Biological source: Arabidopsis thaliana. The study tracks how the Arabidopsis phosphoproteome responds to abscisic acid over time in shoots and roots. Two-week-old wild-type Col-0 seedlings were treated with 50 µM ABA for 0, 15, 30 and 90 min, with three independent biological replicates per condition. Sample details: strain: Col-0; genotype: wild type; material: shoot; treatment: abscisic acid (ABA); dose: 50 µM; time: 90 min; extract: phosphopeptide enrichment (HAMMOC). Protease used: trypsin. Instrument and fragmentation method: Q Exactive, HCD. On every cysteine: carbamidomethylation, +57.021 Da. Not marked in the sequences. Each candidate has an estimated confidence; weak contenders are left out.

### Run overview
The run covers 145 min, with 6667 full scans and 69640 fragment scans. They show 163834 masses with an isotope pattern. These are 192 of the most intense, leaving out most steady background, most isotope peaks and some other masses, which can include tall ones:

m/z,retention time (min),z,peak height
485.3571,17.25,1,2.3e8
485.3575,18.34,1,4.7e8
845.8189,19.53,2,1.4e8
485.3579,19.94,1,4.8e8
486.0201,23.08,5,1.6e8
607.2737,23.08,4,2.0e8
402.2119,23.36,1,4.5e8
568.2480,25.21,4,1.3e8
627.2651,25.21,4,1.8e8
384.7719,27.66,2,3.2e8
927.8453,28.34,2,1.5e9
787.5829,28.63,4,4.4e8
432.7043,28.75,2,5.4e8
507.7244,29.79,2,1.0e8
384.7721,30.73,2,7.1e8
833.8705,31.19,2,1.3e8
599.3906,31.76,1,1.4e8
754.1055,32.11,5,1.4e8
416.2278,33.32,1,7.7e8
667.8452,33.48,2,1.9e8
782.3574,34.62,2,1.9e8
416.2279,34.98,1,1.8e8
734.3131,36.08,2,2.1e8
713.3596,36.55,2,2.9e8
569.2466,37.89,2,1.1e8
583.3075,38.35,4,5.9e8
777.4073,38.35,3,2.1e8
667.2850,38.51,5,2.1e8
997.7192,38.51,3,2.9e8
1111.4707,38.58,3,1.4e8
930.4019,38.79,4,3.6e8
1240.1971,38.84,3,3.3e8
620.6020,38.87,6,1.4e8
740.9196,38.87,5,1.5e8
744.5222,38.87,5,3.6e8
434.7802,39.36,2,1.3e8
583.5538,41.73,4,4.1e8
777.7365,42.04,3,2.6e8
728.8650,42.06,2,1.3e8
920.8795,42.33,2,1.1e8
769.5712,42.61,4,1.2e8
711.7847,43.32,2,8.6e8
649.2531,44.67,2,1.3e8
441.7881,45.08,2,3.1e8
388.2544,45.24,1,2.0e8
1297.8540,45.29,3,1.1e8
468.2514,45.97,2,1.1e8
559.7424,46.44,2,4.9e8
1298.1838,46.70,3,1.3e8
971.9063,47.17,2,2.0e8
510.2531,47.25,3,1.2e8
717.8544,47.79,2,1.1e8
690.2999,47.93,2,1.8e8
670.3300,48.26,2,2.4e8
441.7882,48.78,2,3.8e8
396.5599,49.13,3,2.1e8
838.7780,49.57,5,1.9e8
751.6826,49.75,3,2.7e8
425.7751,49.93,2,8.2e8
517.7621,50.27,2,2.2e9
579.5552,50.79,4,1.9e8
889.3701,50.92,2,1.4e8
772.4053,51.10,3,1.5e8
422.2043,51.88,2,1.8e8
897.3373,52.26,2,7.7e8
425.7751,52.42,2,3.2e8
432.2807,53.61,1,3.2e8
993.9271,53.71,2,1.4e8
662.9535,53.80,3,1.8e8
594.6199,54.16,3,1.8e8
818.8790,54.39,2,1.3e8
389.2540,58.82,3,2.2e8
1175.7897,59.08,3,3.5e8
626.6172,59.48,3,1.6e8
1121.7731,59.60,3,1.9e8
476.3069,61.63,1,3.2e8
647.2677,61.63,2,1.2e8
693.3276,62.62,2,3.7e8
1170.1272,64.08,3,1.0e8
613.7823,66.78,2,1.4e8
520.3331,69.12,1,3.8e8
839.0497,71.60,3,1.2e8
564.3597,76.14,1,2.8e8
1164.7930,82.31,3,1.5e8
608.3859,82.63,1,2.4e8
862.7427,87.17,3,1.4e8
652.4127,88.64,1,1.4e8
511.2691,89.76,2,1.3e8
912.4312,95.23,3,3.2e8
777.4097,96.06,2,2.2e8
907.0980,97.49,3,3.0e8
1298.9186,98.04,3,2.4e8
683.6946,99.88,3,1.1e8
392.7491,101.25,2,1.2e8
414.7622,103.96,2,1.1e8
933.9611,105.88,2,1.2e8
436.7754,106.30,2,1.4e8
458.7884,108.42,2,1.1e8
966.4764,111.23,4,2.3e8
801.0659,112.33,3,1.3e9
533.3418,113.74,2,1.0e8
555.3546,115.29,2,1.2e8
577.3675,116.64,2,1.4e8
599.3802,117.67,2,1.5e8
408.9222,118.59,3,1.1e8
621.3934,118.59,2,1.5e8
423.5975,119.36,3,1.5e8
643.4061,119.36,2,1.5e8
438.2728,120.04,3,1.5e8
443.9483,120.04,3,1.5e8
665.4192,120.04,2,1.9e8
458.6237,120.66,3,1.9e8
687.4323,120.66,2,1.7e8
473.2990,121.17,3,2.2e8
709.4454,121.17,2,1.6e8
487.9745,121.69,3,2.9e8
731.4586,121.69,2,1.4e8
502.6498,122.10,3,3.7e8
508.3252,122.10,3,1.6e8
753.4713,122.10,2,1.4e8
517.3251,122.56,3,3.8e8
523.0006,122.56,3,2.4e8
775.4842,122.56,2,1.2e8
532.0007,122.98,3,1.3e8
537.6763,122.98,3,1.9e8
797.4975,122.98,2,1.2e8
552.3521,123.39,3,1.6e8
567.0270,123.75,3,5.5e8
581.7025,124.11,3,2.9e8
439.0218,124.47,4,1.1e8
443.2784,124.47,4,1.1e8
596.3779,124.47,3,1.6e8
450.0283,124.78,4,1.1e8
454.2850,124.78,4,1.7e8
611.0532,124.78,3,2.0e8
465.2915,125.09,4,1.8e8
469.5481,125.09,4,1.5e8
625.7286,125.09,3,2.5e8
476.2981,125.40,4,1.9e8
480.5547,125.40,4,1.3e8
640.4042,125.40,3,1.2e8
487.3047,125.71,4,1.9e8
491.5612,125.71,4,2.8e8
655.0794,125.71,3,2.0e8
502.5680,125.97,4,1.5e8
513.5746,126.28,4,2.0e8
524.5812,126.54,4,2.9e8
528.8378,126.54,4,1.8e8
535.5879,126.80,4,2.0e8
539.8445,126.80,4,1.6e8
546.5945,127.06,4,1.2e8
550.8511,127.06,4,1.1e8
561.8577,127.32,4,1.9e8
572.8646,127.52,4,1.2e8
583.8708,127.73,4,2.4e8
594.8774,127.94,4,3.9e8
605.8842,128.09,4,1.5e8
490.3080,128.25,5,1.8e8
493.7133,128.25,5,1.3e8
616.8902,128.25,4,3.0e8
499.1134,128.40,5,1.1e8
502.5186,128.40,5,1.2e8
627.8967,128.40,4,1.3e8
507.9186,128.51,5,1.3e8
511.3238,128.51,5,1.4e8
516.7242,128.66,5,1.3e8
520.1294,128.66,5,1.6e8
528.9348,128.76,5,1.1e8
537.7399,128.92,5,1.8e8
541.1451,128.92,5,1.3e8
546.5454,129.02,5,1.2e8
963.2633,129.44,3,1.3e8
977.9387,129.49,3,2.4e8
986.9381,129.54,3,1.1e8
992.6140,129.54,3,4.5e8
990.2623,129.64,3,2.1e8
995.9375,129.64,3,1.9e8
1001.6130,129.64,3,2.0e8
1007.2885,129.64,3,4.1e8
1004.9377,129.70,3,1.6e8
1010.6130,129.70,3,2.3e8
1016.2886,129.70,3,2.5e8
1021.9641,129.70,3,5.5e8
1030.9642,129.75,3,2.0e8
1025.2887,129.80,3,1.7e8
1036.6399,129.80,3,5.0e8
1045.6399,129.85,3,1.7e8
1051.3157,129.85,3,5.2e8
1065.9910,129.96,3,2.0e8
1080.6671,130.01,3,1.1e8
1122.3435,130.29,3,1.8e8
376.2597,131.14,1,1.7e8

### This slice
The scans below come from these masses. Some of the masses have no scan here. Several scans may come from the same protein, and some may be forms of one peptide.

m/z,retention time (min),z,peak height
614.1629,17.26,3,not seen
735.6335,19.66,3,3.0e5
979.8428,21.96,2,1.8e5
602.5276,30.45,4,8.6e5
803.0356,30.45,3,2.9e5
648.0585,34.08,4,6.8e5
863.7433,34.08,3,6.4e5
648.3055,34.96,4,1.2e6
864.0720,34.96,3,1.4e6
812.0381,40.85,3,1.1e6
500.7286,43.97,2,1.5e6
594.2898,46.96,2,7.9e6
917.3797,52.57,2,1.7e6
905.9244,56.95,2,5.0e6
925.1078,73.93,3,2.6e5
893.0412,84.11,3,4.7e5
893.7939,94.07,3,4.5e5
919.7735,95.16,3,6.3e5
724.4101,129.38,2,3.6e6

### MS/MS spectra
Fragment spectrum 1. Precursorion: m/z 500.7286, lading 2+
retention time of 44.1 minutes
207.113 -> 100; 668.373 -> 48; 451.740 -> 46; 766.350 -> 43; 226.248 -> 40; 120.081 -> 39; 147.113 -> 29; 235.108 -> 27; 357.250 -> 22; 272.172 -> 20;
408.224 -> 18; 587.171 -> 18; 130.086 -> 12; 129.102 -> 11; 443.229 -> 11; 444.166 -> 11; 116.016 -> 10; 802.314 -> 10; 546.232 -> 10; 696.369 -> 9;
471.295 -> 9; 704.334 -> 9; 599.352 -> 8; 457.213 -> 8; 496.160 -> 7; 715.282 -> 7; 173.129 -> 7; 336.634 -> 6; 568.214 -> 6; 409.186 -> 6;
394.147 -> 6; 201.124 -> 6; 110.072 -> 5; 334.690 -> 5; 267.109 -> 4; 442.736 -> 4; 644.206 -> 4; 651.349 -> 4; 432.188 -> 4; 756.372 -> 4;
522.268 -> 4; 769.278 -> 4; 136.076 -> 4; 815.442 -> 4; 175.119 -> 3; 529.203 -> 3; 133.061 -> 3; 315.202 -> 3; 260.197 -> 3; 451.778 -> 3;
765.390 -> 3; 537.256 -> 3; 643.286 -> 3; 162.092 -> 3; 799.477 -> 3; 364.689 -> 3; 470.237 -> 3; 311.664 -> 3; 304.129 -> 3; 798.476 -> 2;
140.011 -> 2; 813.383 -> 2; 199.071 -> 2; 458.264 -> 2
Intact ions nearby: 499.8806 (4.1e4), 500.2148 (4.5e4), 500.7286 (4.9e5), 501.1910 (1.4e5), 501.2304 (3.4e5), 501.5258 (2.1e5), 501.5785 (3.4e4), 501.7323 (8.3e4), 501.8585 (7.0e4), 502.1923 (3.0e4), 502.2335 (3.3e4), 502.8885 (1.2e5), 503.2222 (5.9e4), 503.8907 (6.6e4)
Plausible peptides:
- SFS[Phospho]QNPIK (confidence 99%)
Fragment ions:
147.113 y1 +K
260.197 y2 +I
357.250 y3 +P
471.295 y4 +N
599.352 y5 +Q
766.350 y6 +S[Phospho]
457.213 y7++ +F
235.108 b2 +SF
644.206 b5 +S[Phospho]QN
129.102 y1-H2O
130.086 y1-NH3
668.373 y6-H3PO4
334.690 y6-H3PO4++
815.442 y7-H3PO4
408.224 y7-H3PO4++
304.129 b3-H3PO4
432.188 b4-H3PO4
546.232 b5-H3PO4
643.286 b6-H3PO4
756.372 b7-H3PO4
207.113 a2
451.740 p-H3PO4++
120.081 imm F

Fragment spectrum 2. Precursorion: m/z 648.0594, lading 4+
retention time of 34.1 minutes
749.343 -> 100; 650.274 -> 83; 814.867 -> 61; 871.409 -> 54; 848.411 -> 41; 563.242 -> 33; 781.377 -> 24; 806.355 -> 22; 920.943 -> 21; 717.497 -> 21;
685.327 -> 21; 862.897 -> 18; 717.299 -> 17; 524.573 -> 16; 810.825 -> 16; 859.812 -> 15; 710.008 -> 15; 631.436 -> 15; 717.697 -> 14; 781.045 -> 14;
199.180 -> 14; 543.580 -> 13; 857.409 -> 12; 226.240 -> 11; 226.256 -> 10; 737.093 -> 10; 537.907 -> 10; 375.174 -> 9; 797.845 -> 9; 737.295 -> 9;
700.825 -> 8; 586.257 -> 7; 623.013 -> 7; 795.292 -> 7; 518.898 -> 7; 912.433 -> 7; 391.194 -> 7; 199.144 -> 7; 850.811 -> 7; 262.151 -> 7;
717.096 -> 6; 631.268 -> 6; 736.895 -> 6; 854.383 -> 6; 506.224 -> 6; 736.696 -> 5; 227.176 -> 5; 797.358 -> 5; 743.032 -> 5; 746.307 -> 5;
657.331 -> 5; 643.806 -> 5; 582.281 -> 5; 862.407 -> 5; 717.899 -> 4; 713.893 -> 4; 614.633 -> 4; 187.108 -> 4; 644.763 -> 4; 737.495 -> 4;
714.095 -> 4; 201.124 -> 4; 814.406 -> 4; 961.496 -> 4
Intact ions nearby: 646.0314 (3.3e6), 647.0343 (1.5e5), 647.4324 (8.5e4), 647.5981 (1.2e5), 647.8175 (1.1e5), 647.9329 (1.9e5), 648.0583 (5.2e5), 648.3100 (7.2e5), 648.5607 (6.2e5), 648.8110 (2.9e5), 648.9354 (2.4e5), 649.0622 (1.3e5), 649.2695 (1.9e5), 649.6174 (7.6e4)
Plausible peptides:
- RGDEQVKEESGANNGGLVVSGDESR (confidence 99%)
Fragment ions:
262.151 y2 +SR
391.194 y3 +E
506.224 y4 +D
563.242 y5 +G
650.274 y6 +S
749.343 y7 +V
375.174 y7++
848.411 y8 +V
961.496 y9 +L
586.257 b5
685.327 b6 +V
643.806 b12++
700.825 b13++ +N
524.573 b15+++ +NG
814.867 b16++ +G
543.580 b16+++
871.409 b17++ +L
920.943 b18++ +V
806.355 b16-NH3++
862.407 b17-H2O++
862.897 b17-NH3++
912.433 b18-NH3++
657.331 a6
187.108 internal-VS
199.144 internal-VV

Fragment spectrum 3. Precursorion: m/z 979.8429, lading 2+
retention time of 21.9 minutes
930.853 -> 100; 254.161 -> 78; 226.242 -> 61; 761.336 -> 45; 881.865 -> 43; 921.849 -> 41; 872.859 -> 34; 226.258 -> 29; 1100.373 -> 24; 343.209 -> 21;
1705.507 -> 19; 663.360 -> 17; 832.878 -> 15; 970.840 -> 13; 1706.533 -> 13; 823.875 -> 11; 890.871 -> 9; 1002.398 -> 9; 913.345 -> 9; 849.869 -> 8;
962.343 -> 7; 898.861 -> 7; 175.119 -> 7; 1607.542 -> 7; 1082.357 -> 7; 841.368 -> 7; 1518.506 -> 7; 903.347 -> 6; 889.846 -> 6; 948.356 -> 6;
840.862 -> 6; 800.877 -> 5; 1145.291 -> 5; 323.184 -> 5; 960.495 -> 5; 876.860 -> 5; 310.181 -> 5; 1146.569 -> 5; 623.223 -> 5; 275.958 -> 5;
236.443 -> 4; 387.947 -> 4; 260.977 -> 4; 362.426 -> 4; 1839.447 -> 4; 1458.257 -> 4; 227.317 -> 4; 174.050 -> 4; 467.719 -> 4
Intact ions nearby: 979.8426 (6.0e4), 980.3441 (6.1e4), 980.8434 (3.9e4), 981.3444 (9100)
Plausible peptides: unidentified

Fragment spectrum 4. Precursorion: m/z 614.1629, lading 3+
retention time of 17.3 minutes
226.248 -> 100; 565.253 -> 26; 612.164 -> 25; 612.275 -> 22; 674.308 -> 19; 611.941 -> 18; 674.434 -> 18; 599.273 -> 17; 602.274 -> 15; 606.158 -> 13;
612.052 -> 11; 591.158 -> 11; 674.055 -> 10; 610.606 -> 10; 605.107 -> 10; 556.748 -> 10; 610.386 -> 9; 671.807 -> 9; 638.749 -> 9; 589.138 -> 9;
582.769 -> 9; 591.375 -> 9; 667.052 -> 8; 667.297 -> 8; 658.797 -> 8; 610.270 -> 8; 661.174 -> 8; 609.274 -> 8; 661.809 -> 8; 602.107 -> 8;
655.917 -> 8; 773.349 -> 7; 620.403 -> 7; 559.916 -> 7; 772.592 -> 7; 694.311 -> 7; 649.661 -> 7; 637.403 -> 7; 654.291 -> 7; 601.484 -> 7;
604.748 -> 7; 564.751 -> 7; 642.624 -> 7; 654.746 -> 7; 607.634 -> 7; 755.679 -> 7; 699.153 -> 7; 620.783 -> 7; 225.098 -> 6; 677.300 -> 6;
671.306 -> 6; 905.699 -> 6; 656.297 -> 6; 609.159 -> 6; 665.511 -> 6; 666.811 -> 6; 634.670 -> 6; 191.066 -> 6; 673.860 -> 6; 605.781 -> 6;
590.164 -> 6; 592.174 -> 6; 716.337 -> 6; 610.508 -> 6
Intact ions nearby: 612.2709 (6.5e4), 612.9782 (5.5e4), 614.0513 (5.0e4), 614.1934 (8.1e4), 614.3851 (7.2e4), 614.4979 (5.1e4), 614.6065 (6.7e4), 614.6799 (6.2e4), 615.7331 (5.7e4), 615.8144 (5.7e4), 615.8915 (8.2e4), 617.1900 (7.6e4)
Plausible peptides: unknown

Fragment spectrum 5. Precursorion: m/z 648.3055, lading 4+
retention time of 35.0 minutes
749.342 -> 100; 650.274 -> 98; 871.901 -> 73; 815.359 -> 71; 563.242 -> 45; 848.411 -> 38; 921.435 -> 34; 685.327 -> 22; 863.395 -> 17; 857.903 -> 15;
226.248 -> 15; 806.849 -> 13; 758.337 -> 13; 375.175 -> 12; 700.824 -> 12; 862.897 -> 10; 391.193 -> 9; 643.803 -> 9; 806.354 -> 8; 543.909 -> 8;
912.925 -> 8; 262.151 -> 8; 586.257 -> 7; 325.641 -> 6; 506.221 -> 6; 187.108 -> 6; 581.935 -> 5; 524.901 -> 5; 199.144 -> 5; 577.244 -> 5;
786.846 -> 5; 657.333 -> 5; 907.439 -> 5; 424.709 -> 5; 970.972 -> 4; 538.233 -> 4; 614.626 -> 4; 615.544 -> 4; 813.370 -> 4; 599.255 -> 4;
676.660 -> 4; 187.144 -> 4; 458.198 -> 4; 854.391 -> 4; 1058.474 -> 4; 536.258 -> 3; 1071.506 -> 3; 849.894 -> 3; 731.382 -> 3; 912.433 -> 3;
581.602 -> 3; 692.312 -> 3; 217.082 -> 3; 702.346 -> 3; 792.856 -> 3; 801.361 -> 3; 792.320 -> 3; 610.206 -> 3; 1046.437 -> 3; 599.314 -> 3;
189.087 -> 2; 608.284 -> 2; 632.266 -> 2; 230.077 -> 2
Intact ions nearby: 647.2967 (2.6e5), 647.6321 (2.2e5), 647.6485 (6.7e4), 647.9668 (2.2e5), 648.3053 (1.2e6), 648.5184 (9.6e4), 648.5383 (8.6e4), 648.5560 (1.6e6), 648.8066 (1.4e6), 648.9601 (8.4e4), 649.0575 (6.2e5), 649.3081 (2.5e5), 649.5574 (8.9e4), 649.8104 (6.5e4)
Against scan 2, the neutral mass is about 0.98 Da heavier. Recurring here: scan 2's y2, y3, y4, y5, y6, y7, y7++ and y8. Moved by the same mass, divided by the ion's charge: that scan's b15+++ to 524.901, b16++ to 815.359, b16+++ to 543.909, b17++ to 871.901, b18++ to 921.435.
Plausible peptides:
- RGDEQVKEESGANN[Deamidated]GGLVVSGDESR (confidence 98%)
Fragment ions:
262.151 y2 +SR
391.193 y3 +E
506.221 y4 +D
563.242 y5 +G
650.274 y6 +S
325.641 y6++
749.342 y7 +V
375.175 y7++
848.411 y8 +V
424.709 y8++
458.198 b4
586.257 b5 +Q
685.327 b6 +V
1071.506 b9 +KEE
536.258 b9++
608.284 b11++ +SG
643.803 b12++ +A
700.824 b13++ +N
758.337 b14++ +N[Deamidated]
786.846 b15++ +G
524.901 b15+++
815.359 b16++ +G
543.909 b16+++
871.901 b17++ +L
581.602 b17+++
921.435 b18++ +V
614.626 b18+++
970.972 b19++ +V
676.660 b20+++ +S
632.266 y6-H2O
692.312 b13-NH3++
806.354 b16-H2O++
806.849 b16-NH3++
862.897 b17-H2O++
863.395 b17-NH3++
912.433 b18-H2O++
912.925 b18-NH3++
657.333 a6
187.108 internal-VS
189.087 internal-ES-CO
199.144 internal-VV
217.082 internal-ES
230.077 internal-NN[Deamidated]
581.935 b17+++ iso1

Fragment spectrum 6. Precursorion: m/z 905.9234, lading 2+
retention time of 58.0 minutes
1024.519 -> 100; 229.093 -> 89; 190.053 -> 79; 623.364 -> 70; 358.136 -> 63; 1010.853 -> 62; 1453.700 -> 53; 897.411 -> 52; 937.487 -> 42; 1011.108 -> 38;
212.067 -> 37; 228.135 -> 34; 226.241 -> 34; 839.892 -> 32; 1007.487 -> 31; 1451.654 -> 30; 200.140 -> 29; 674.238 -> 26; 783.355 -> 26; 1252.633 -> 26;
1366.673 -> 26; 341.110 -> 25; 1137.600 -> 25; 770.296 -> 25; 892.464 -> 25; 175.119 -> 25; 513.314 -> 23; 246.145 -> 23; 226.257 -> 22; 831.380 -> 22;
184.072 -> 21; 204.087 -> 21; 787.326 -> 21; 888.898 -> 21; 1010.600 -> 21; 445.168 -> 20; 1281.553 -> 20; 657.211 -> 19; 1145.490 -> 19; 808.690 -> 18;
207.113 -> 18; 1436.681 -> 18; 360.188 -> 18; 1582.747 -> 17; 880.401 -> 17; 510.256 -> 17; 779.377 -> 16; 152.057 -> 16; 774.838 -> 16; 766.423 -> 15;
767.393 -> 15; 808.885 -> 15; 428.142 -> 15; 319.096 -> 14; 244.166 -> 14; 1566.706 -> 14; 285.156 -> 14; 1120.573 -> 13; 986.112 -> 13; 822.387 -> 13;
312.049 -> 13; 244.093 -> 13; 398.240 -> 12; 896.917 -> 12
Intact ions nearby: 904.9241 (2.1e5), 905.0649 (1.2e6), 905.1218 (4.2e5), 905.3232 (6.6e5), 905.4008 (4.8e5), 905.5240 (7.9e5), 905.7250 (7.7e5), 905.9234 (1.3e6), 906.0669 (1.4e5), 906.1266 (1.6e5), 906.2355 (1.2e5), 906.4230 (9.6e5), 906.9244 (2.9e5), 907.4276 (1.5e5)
Plausible peptides:
- NNESNDISGNHVGININ (confidence 99%)
Fragment ions:
246.145 y2 +IN
360.188 y3 +N
766.423 y7
937.487 y9 +GN
1024.519 y10 +S
1137.600 y11 +I
1252.633 y12 +D
1366.673 y13 +N
1453.700 y14 +S
1582.747 y15 +E
229.093 b2 +NN
358.136 b3 +E
445.168 b4 +S
674.238 b6 +ND
787.326 b7 +I
1281.553 b12
1451.654 b14 +GI
783.355 b15++ +N
839.892 b16++ +I
228.135 y2-H2O
1007.487 y10-NH3
1120.573 y11-NH3
1436.681 y14-NH3
212.067 b2-NH3
341.110 b3-NH3
428.142 b4-NH3
657.211 b6-NH3
770.296 b7-NH3
774.838 b15-NH3++
831.380 b16-NH3++
896.917 p-H2O++
897.411 p-NH3++
244.093 internal-NE
285.156 internal-GIN
398.240 internal-GINI

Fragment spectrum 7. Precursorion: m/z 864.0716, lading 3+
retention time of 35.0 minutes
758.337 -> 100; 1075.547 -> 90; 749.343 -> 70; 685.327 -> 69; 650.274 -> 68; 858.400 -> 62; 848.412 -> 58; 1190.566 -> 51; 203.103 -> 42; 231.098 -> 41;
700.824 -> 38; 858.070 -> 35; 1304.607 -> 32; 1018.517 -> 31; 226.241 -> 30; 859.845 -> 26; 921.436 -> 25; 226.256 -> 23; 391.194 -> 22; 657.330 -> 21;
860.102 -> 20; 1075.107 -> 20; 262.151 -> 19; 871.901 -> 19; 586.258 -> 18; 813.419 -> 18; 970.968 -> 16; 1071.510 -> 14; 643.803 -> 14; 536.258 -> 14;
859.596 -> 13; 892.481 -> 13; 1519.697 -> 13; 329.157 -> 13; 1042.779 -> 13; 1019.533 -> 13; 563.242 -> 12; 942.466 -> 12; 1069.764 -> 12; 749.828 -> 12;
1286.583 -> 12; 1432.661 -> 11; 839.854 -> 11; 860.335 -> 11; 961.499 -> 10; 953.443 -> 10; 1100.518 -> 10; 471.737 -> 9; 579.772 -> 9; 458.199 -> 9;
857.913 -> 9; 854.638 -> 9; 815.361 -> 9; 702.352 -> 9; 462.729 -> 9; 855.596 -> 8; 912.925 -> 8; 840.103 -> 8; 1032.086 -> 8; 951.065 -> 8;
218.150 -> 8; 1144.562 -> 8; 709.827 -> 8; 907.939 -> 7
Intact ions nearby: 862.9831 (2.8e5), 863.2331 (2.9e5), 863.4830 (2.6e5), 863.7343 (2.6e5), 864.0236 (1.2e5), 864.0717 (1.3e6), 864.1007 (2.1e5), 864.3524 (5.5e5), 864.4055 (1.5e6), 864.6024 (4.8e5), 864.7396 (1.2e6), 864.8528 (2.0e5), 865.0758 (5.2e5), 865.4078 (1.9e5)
The same neutral mass as scan 5, in a different charge state and at about the same time. Shared peaks include scan 5's b18++, b19++, y2, y3, y5, y6, y7 and y8.
Plausible peptides:
- RGDEQVKEESGANN[Deamidated]GGLVVSGDESR (confidence 99%)
Fragment ions:
262.151 y2 +SR
391.194 y3 +E
563.242 y5 +GD
650.274 y6 +S
749.343 y7 +V
848.412 y8 +V
961.499 y9 +L
1018.517 y10 +G
1075.547 y11 +G
1190.566 y12 +N[Deamidated]
1304.607 y13 +N
1432.661 y15 +GA
1519.697 y16 +S
953.443 y19++ +KEE
329.157 b3 +RGD
458.199 b4 +E
586.258 b5 +Q
685.327 b6 +V
813.419 b7 +K
942.466 b8 +E
471.737 b8++
1071.510 b9 +E
536.258 b9++
579.772 b10++ +S
643.803 b12++ +GA
700.824 b13++ +N
758.337 b14++ +N[Deamidated]
815.361 b16++ +GG
871.901 b17++ +L
921.436 b18++ +V
970.968 b19++ +V
1100.518 b22++ +SGD
462.729 b8-H2O++
749.828 b14-NH3++
912.925 b18-NH3++
657.330 a6
858.070 p-H2O+++
858.400 p-NH3+++

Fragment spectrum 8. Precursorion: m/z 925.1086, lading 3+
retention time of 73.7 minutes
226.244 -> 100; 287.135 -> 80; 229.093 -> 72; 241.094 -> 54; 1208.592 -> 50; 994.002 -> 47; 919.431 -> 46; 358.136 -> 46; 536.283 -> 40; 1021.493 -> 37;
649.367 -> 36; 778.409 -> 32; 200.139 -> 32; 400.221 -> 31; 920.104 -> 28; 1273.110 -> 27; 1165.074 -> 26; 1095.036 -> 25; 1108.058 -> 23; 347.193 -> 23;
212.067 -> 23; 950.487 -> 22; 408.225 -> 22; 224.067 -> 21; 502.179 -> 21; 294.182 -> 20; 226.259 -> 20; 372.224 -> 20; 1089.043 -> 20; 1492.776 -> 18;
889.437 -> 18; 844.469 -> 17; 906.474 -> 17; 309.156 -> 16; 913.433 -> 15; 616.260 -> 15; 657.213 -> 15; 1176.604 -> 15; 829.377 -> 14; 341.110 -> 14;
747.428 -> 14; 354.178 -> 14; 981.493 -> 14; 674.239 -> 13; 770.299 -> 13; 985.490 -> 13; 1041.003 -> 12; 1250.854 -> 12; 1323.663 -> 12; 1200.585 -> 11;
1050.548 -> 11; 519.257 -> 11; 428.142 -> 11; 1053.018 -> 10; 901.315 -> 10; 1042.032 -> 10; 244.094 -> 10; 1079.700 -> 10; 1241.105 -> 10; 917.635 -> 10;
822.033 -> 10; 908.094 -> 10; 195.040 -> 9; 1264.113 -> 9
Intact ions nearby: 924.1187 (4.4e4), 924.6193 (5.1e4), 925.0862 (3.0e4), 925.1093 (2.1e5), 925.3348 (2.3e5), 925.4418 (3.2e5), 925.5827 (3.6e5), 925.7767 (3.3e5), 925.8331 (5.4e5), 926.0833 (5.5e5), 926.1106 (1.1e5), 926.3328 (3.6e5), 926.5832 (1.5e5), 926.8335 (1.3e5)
Against scan 6, the neutral mass is about 962.47 Da heavier. The peaks in common include that scan's b2, b3 and b6.
Plausible peptides:
- NNESNDISGNHVGININSM[Oxidation]TSLVAEK (confidence 90%)
Fragment ions:
347.193 y3 +AEK
747.428 y7
981.493 y9 +SM[Oxidation]
1492.776 y14
950.487 y18++
994.002 y19++ +S
1050.548 y20++ +I
1108.058 y21++ +D
1165.074 y22++ +N
1208.592 y23++ +S
1273.110 y24++ +E
229.093 b2 +NN
358.136 b3 +E
674.239 b6 +SND
985.490 y19-NH3++
1042.032 y20-NH3++
1264.113 y24-H2O++
212.067 b2-NH3
341.110 b3-NH3
428.142 b4-NH3
657.213 b6-NH3
770.299 b7-NH3
919.431 p-NH3+++

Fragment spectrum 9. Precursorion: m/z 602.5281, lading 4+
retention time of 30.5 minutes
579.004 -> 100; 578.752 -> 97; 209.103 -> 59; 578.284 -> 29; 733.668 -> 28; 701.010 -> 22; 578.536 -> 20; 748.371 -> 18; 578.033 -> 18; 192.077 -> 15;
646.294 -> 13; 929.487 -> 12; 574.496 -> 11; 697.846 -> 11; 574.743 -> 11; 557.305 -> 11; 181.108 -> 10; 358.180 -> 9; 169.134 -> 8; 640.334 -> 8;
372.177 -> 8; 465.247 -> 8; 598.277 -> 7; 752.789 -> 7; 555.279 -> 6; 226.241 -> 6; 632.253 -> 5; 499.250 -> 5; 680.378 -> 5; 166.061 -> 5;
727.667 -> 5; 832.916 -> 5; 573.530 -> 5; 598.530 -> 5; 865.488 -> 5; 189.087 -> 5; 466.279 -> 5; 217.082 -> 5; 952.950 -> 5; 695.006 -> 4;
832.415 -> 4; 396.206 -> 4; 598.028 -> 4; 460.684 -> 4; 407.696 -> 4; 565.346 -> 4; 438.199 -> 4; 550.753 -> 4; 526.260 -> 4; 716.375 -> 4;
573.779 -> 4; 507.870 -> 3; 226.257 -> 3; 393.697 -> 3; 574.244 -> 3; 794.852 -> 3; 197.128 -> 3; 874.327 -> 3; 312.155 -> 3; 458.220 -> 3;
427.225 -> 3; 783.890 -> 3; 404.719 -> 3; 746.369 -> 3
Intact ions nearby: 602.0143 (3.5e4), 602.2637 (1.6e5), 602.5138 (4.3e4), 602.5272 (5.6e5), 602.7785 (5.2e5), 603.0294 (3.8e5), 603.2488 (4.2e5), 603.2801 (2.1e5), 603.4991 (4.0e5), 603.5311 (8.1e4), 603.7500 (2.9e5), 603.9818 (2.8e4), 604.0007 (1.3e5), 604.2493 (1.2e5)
Plausible peptides:
- AHPVDGS[Phospho]PATDGGHVPM[Oxidation]KPSPTR (confidence 90%)
Fragment ions:
557.305 y5
929.487 y8 +PM[Oxidation]K
465.247 y8++
640.334 y12++
427.225 y12+++
697.846 y13++ +D
748.371 y14++ +T
499.250 y14+++
783.890 y15++ +A
832.415 y16++ +P
555.279 y16+++
733.668 y21+++
209.103 b2 +AH
865.488 y8-CH4SO
716.375 y14-CH4SO++
952.950 y19-H3PO4++
646.294 b7-H3PO4
372.177 b8-H3PO4++
407.696 b9-H3PO4++
458.220 b10-H3PO4++
181.108 a2
578.033 p-H3PO4++++
598.028 p-H2O++++
598.277 p-NH3++++
312.155 internal-PVD
578.284 p-H3PO4++++ iso1
578.536 p-H3PO4++++ iso2
598.530 p-NH3++++ iso1
832.916 y16++ iso1

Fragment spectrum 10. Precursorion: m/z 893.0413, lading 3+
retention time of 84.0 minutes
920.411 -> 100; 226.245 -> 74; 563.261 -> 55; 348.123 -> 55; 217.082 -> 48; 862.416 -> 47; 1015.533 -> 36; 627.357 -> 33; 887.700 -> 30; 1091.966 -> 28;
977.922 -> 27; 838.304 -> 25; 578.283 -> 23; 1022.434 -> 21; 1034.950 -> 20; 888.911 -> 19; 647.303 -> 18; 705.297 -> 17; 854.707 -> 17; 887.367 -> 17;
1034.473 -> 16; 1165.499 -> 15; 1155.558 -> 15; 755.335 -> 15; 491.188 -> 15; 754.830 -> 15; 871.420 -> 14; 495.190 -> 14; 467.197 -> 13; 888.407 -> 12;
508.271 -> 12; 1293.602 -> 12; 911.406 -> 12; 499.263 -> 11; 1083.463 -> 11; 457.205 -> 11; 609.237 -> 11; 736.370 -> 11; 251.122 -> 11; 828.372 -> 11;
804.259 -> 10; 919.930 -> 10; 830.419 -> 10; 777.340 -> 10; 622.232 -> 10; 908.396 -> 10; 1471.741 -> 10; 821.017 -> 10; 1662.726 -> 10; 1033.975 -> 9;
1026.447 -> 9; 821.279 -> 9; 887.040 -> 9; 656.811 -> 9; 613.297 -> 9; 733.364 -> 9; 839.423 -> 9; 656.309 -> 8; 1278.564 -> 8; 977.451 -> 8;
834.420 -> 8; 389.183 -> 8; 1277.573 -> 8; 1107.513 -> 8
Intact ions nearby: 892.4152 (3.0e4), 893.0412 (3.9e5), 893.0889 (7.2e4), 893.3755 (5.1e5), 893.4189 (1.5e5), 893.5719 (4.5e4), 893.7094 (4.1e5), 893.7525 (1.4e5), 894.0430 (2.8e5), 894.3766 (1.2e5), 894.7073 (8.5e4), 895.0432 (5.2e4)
Plausible peptides:
- TDMFNNDPSFVSS[Phospho]PHSTGIPGSM[Oxidation]R (confidence 70%)
- TDMFNNDPSFVS[Phospho]SPHSTGIPGSM[Oxidation]R (confidence 25%)
Localization is not certain.
Fragment ions (top candidate):
563.261 y5
733.364 y7 +GI
834.420 y8 +T
1155.558 y11 +PHS
578.283 y11++
705.297 y13++ +SS[Phospho]
754.830 y14++ +V
828.372 y15++ +F
920.411 y17++ +PS
977.922 y18++ +D
1034.950 y19++ +N
1091.966 y20++ +N
1165.499 y21++ +F
777.340 y21+++
821.017 y22+++ +M
217.082 b2 +TD
348.123 b3 +M
495.190 b4 +F
609.237 b5 +N
838.304 b7 +ND
499.263 y5-CH4SO
656.309 y13-H3PO4++
871.420 y17-H3PO4++
888.407 y17-CH4SO++
911.406 y17-H2O++
821.279 b7-NH3
467.197 a4
887.040 p-H2O+++
887.367 p-NH3+++
491.188 internal-FNND
656.811 y13-H3PO4++ iso1
755.335 y14++ iso1
887.700 p-NH3+++ iso1
888.911 y17-CH4SO++ iso1

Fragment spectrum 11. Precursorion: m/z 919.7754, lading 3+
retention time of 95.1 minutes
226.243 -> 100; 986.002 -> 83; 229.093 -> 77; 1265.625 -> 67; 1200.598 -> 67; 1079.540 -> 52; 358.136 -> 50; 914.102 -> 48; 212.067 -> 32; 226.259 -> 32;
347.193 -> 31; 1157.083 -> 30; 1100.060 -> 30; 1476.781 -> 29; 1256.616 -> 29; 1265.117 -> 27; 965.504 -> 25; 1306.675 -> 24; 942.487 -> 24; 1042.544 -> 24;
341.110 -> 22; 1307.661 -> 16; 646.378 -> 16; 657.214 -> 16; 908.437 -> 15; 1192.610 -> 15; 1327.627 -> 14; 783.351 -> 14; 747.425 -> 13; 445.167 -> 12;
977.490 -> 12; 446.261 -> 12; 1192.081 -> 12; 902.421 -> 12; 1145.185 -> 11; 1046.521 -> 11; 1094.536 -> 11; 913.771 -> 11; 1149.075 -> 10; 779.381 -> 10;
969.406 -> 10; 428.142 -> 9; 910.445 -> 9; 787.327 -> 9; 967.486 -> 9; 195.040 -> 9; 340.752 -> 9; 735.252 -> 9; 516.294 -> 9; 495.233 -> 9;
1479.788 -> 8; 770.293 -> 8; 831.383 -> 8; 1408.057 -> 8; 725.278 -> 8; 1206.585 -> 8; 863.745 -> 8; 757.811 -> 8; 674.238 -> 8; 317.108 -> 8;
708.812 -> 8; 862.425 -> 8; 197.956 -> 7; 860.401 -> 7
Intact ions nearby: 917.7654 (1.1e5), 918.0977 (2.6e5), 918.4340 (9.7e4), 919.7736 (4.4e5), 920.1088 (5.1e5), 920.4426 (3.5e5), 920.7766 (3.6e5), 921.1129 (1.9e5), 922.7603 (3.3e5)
Against scan 8, the neutral mass is about 16.00 Da lighter. Shared peaks include scan 8's b2, b3, b6, y3 and y7. Shifted by that mass, divided by the ion's charge: that scan's y9 to 965.504, y14 to 1476.781, y18++ to 942.487, y19++ to 986.002, y20++ to 1042.544.
Plausible peptides:
- NNESNDISGNHVGININSMTSLVAEK (confidence 99%)
Fragment ions:
347.193 y3 +AEK
446.261 y4 +V
646.378 y6 +SL
747.425 y7 +T
965.504 y9 +SM
1079.540 y10 +N
1306.675 y12 +NI
1476.781 y14 +GI
942.487 y18++
986.002 y19++ +S
1042.544 y20++ +I
1100.060 y21++ +D
1157.083 y22++ +N
1200.598 y23++ +S
1265.117 y24++ +E
229.093 b2 +NN
358.136 b3 +E
445.167 b4 +S
674.238 b6 +ND
787.327 b7 +I
783.351 b15++
977.490 y19-NH3++
1192.081 y23-NH3++
212.067 b2-NH3
341.110 b3-NH3
428.142 b4-NH3
657.214 b6-NH3
770.293 b7-NH3
831.383 b16-NH3++
913.771 p-H2O+++
914.102 p-NH3+++
317.108 internal-SND
1265.625 y24++ iso1

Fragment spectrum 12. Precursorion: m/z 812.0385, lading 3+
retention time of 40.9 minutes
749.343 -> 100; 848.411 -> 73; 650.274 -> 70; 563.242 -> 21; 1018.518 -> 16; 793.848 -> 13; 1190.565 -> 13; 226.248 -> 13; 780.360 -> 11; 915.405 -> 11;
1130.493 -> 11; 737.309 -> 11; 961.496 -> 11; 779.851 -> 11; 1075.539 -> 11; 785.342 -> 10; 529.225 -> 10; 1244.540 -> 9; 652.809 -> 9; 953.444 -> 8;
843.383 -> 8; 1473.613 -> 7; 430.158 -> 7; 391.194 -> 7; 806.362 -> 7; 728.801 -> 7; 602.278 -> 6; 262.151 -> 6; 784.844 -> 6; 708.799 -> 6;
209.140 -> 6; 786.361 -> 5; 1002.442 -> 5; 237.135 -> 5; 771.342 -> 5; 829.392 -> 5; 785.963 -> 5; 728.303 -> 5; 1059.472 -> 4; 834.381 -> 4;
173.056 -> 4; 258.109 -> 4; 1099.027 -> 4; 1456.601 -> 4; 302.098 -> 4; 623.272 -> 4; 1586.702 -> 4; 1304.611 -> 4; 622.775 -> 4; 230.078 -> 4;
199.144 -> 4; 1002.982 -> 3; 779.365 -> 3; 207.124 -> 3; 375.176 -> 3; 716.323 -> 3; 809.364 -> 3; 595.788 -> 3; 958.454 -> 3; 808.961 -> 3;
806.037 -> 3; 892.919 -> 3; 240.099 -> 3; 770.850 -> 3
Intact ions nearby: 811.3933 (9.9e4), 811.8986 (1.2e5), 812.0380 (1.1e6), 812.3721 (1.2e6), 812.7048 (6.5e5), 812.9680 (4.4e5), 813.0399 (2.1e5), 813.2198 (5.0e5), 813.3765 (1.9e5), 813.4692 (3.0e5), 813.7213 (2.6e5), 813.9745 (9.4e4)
Relative to scan 5, this peptide measures about 156.10 Da lighter. The peaks in common include scan 5's y2, y3, y5, y6, y7, y7++ and y8. Moved by the same mass, divided by the ion's charge: scan 5's b4 to 302.098 (b3 here), b5 to 430.158 (b4 here), b6 to 529.225 (b5 here), b9 to 915.405 (b8 here), b13++ to 622.775 (b12++ here).
Plausible peptides:
- GDEQVKEESGANN[Deamidated]GGLVVSGDESR (confidence 99%)
Fragment ions:
262.151 y2 +SR
391.194 y3 +E
563.242 y5 +GD
650.274 y6 +S
749.343 y7 +V
375.176 y7++
848.411 y8 +V
961.496 y9 +L
1018.518 y10 +G
1075.539 y11 +G
1190.565 y12 +N[Deamidated]
595.788 y12++
1304.611 y13 +N
652.809 y13++
953.444 y19++
1002.982 y20++ +V
173.056 b2 +GD
302.098 b3 +E
430.158 b4 +Q
529.225 b5 +V
786.361 b7 +KE
915.405 b8 +E
1002.442 b9 +S
1130.493 b11 +GA
1244.540 b12 +N
622.775 b12++
708.799 b14++ +N[Deamidated]G
1473.613 b15 +G
737.309 b15++
1586.702 b16 +L
793.848 b16++
843.383 b17++ +V
892.919 b18++ +V
728.303 b15-H2O++
728.801 b15-NH3++
784.844 b16-H2O++
785.342 b16-NH3++
834.381 b17-H2O++
806.037 p-H2O+++
806.362 p-NH3+++
199.144 internal-VV
230.078 internal-NN[Deamidated]
240.099 internal-EQ-H2O
258.109 internal-EQ
623.272 b12++ iso1

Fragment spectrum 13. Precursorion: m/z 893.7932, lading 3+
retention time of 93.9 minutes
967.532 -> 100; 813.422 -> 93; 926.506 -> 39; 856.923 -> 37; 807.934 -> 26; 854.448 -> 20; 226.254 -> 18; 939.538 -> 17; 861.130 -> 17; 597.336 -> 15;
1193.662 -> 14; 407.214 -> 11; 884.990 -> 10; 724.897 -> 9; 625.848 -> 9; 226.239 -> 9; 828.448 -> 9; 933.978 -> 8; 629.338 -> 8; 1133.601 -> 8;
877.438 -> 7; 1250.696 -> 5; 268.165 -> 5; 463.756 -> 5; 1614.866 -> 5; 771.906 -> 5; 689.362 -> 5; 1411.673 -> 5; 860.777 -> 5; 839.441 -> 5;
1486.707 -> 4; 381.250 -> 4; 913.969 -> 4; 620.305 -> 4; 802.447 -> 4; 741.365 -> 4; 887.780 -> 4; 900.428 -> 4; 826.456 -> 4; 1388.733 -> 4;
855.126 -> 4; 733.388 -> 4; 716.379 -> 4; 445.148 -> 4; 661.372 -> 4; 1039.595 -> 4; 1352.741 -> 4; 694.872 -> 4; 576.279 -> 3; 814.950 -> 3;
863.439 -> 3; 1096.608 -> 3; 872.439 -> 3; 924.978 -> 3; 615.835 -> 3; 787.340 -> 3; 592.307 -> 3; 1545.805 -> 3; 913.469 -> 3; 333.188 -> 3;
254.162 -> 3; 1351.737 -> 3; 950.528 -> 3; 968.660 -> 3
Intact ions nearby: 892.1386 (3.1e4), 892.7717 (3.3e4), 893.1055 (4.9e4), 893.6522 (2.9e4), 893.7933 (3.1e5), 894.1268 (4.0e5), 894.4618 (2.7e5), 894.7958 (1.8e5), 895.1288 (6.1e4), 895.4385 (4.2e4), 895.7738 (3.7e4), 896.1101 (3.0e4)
Plausible peptides:
- RPSANGTGILPS[Phospho]PTGPGILPSPAQGTR (confidence 50%)
- RPSANGTGLLPS[Phospho]PTGPGILPSPAQGTR (confidence 50%)
These differ only by I and L, which have the same mass.
Fragment ions (top candidate):
333.188 y3 +GTR
629.338 y6 +PAQ
813.422 y8 +PS
407.214 y8++
926.506 y9 +L
463.756 y9++
1039.595 y10 +I
1096.608 y11 +G
1193.662 y12 +P
597.336 y12++
1250.696 y13 +G
625.848 y13++
1351.737 y14 +T
724.897 y15++ +P
856.923 y17++ +PS[Phospho]
913.469 y18++ +L
254.162 b2 +RP
741.365 b8
854.448 b9 +I
967.532 b10 +L
1486.707 b15
877.438 b18++ +PGI
933.978 b19++ +L
1614.866 y17-H3PO4
807.934 y17-H3PO4++
1133.601 b12-H3PO4
615.835 b13-H3PO4++
1411.673 b14-H2O
1388.733 b15-H3PO4
694.872 b15-H3PO4++
771.906 b17-H3PO4++
828.448 b18-H3PO4++
884.990 b19-H3PO4++
924.978 b19-H2O++
826.456 a9
939.538 a10
861.130 p-H3PO4+++
268.165 internal-PGI
381.250 internal-GILP
913.969 y18++ iso1
1352.741 y14 iso1

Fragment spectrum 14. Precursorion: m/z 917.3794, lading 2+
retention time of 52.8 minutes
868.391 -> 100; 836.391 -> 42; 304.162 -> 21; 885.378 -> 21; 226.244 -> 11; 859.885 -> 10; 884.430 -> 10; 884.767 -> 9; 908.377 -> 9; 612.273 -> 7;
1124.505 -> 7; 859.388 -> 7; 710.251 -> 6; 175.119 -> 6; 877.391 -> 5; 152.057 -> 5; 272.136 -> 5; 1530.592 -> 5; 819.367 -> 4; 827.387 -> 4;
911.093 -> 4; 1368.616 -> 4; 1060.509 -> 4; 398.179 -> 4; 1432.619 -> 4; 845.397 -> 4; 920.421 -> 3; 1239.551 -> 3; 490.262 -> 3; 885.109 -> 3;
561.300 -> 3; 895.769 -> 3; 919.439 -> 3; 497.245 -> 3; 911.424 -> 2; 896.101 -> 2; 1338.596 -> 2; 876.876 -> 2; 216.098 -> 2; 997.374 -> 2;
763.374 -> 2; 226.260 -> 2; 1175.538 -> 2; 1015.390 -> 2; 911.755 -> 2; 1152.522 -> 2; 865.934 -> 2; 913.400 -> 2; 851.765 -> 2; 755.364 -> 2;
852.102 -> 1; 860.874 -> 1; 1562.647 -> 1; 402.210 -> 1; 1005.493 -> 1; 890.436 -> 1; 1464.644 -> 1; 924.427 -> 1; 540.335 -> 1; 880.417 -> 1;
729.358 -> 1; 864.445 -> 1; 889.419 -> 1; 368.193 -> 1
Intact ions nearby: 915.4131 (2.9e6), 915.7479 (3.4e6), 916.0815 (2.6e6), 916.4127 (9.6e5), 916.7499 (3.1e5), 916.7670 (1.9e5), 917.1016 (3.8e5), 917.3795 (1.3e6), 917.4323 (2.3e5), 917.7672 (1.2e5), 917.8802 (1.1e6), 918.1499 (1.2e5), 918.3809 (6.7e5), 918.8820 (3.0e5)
Plausible peptides:
- RDGS[Phospho]VDGFTPM[Oxidation]GVDER (confidence 99%)
Fragment ions:
175.119 y1 +R
304.162 y2 +E
819.367 y7
920.421 y8 +T
1124.505 y10 +GF
1338.596 y12 +VD
272.136 b2 +RD
710.251 b6
1015.390 b9 +GFT
1530.592 b14
755.364 y7-CH4SO
1060.509 y10-CH4SO
1175.538 y11-CH4SO
1464.644 y14-H3PO4
398.179 b4-H3PO4
497.245 b5-H3PO4
612.273 b6-H3PO4
997.374 b9-H2O
1432.619 b14-H3PO4
868.391 p-H3PO4++
885.378 p-CH4SO++
908.377 p-H2O++

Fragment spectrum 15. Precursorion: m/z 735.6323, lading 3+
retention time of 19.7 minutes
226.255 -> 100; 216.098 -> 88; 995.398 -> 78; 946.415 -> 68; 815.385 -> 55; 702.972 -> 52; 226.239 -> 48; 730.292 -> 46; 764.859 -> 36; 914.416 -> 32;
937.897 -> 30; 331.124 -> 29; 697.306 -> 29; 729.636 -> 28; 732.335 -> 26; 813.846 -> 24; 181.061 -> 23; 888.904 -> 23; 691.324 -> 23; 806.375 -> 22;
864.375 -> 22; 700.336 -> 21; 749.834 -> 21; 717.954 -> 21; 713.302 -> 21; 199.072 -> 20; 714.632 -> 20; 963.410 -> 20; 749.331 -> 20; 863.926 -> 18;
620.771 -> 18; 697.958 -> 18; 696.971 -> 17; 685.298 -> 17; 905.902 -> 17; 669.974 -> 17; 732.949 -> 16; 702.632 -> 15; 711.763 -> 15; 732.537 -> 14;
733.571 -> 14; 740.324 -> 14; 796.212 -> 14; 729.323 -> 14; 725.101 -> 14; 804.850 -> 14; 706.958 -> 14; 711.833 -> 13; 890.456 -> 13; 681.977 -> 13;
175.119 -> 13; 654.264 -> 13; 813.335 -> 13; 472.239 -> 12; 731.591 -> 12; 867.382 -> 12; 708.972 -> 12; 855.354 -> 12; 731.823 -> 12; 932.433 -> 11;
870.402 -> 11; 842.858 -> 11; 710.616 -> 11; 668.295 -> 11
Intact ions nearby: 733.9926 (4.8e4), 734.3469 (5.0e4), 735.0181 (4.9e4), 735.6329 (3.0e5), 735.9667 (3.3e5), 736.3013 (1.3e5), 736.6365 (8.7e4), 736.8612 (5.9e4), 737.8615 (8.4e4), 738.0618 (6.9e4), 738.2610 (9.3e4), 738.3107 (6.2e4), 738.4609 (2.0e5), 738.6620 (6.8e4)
Plausible peptides:
- SQDM[Oxidation]TEEQAQSSNRGPTS[Phospho]R (confidence 30%)
- SQDM[Oxidation]TEEQAQS[Phospho]SNRGPTSR (confidence 30%)
- SQDM[Oxidation]TEEQAQSS[Phospho]NRGPTSR (confidence 25%)
- SQDM[Oxidation]TEEQAQSSNRGPT[Phospho]SR (confidence 10%)
Localization is not certain.
Fragment ions (top candidate):
175.119 y1 +R
867.382 y7
620.771 y11++
749.331 y13++ +EQ
813.846 y14++ +E
864.375 y15++ +T
937.897 y16++ +M[Oxidation]
995.398 y17++ +D
216.098 b2 +SQ
331.124 b3 +D
472.239 y9-H3PO4++
700.336 y13-H3PO4++
740.324 y13-H2O++
764.859 y14-H3PO4++
804.850 y14-H2O++
815.385 y15-H3PO4++
855.354 y15-H2O++
888.904 y16-H3PO4++
946.415 y17-H3PO4++
199.072 b2-NH3
702.972 p-H3PO4+++
729.636 p-H2O+++
749.834 y13++ iso1

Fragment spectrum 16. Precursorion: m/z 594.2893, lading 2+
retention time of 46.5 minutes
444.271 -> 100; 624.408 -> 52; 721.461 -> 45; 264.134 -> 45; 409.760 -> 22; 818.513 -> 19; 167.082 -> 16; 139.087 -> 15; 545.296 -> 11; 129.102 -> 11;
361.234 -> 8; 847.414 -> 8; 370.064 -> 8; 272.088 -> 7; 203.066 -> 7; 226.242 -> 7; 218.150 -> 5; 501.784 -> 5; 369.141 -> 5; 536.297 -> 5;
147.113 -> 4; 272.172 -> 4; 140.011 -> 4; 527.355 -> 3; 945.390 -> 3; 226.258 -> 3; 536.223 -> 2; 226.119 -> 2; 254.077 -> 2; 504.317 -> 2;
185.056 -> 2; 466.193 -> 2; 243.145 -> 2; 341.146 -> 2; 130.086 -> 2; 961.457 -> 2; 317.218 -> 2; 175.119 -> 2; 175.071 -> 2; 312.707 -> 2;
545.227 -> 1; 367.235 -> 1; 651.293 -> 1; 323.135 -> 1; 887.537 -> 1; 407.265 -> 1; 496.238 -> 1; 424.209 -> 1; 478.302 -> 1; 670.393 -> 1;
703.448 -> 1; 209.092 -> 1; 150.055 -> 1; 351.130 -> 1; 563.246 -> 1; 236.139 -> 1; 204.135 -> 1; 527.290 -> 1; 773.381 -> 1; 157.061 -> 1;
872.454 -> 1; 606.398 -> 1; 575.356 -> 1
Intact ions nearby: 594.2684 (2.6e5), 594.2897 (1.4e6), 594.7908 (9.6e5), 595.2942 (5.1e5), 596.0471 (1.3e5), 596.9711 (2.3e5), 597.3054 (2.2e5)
Plausible peptides:
- SDS[Phospho]PPPPLVAK (confidence 99%)
Fragment ions:
147.113 y1 +K
218.150 y2 +A
317.218 y3 +V
527.355 y5 +PL
624.408 y6 +P
312.707 y6++
721.461 y7 +P
361.234 y7++
818.513 y8 +P
409.760 y8++
203.066 b2 +SD
370.064 b3 +S[Phospho]
129.102 y1-H2O
130.086 y1-NH3
887.537 y9-H3PO4
444.271 y9-H3PO4++
501.784 y10-H3PO4++
185.056 b2-H2O
272.088 b3-H3PO4
369.141 b4-H3PO4
466.193 b5-H3PO4
563.246 b6-H3PO4
773.381 b8-H3PO4
872.454 b9-H3PO4
175.071 a2
545.296 p-H3PO4++
407.265 internal-PPLV
478.302 internal-PPLVA
504.317 internal-PPPLV
575.356 internal-PPPLVA

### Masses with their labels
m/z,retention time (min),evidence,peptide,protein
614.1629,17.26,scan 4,unassigned,-
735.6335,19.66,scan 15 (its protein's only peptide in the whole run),SQDM[Oxidation]TEEQAQSSNRGPTS[Phospho]R (site uncertain),SPL14 (rests on one peptide)
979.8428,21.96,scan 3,unassigned,-
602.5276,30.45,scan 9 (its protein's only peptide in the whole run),AHPVDGS[Phospho]PATDGGHVPM[Oxidation]KPSPTR,SULTR1;2 (rests on one peptide)
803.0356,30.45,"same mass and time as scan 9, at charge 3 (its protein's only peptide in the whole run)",AHPVDGS[Phospho]PATDGGHVPM[Oxidation]KPSPTR,SULTR1;2 (rests on one peptide)
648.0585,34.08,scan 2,RGDEQVKEESGANNGGLVVSGDESR,GYRA
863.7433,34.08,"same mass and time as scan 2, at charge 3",RGDEQVKEESGANNGGLVVSGDESR,GYRA
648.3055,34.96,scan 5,RGDEQVKEESGANN[Deamidated]GGLVVSGDESR,GYRA
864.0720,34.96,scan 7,RGDEQVKEESGANN[Deamidated]GGLVVSGDESR,GYRA
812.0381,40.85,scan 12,GDEQVKEESGANN[Deamidated]GGLVVSGDESR,GYRA
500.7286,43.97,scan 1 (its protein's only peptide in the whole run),SFS[Phospho]QNPIK,Dentin sialophosphoprotein-like (A0A654G9N4) (rests on one peptide)
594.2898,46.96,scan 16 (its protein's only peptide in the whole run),SDS[Phospho]PPPPLVAK,hypothetical protein (A0A7G2F036) (rests on one peptide)
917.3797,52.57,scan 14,RDGS[Phospho]VDGFTPM[Oxidation]GVDER,FPA
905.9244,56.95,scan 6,NNESNDISGNHVGININ,LEC
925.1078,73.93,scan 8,NNESNDISGNHVGININSM[Oxidation]TSLVAEK,LEC
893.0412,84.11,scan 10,TDMFNNDPSFVSS[Phospho]PHSTGIPGSM[Oxidation]R (site uncertain),FPA
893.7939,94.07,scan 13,RPSANGTGILPS[Phospho]PTGPGILPSPAQGTR (I or L uncertain),FPA
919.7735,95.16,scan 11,NNESNDISGNHVGININSMTSLVAEK,LEC
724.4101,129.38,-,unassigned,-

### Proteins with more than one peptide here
- Scans 2, 5, 7 and 12: 2 peptides of DNA gyrase subunit A, chloroplastic/mitochondrial (GYRA, Q9CAF6). These scans cover residues 76-100 of its 950 residues.
- Scans 6, 8 and 11: 2 peptides of Lectin-like protein LEC (LEC, Q9LJR2). These scans cover residues 150-175 of its 271 residues.
- Scans 10, 13 and 14: 3 peptides of Flowering time control protein FPA (FPA, Q8LPQ9). These scans cover residues 301-324, 351-377 and 404-419 of its 901 residues.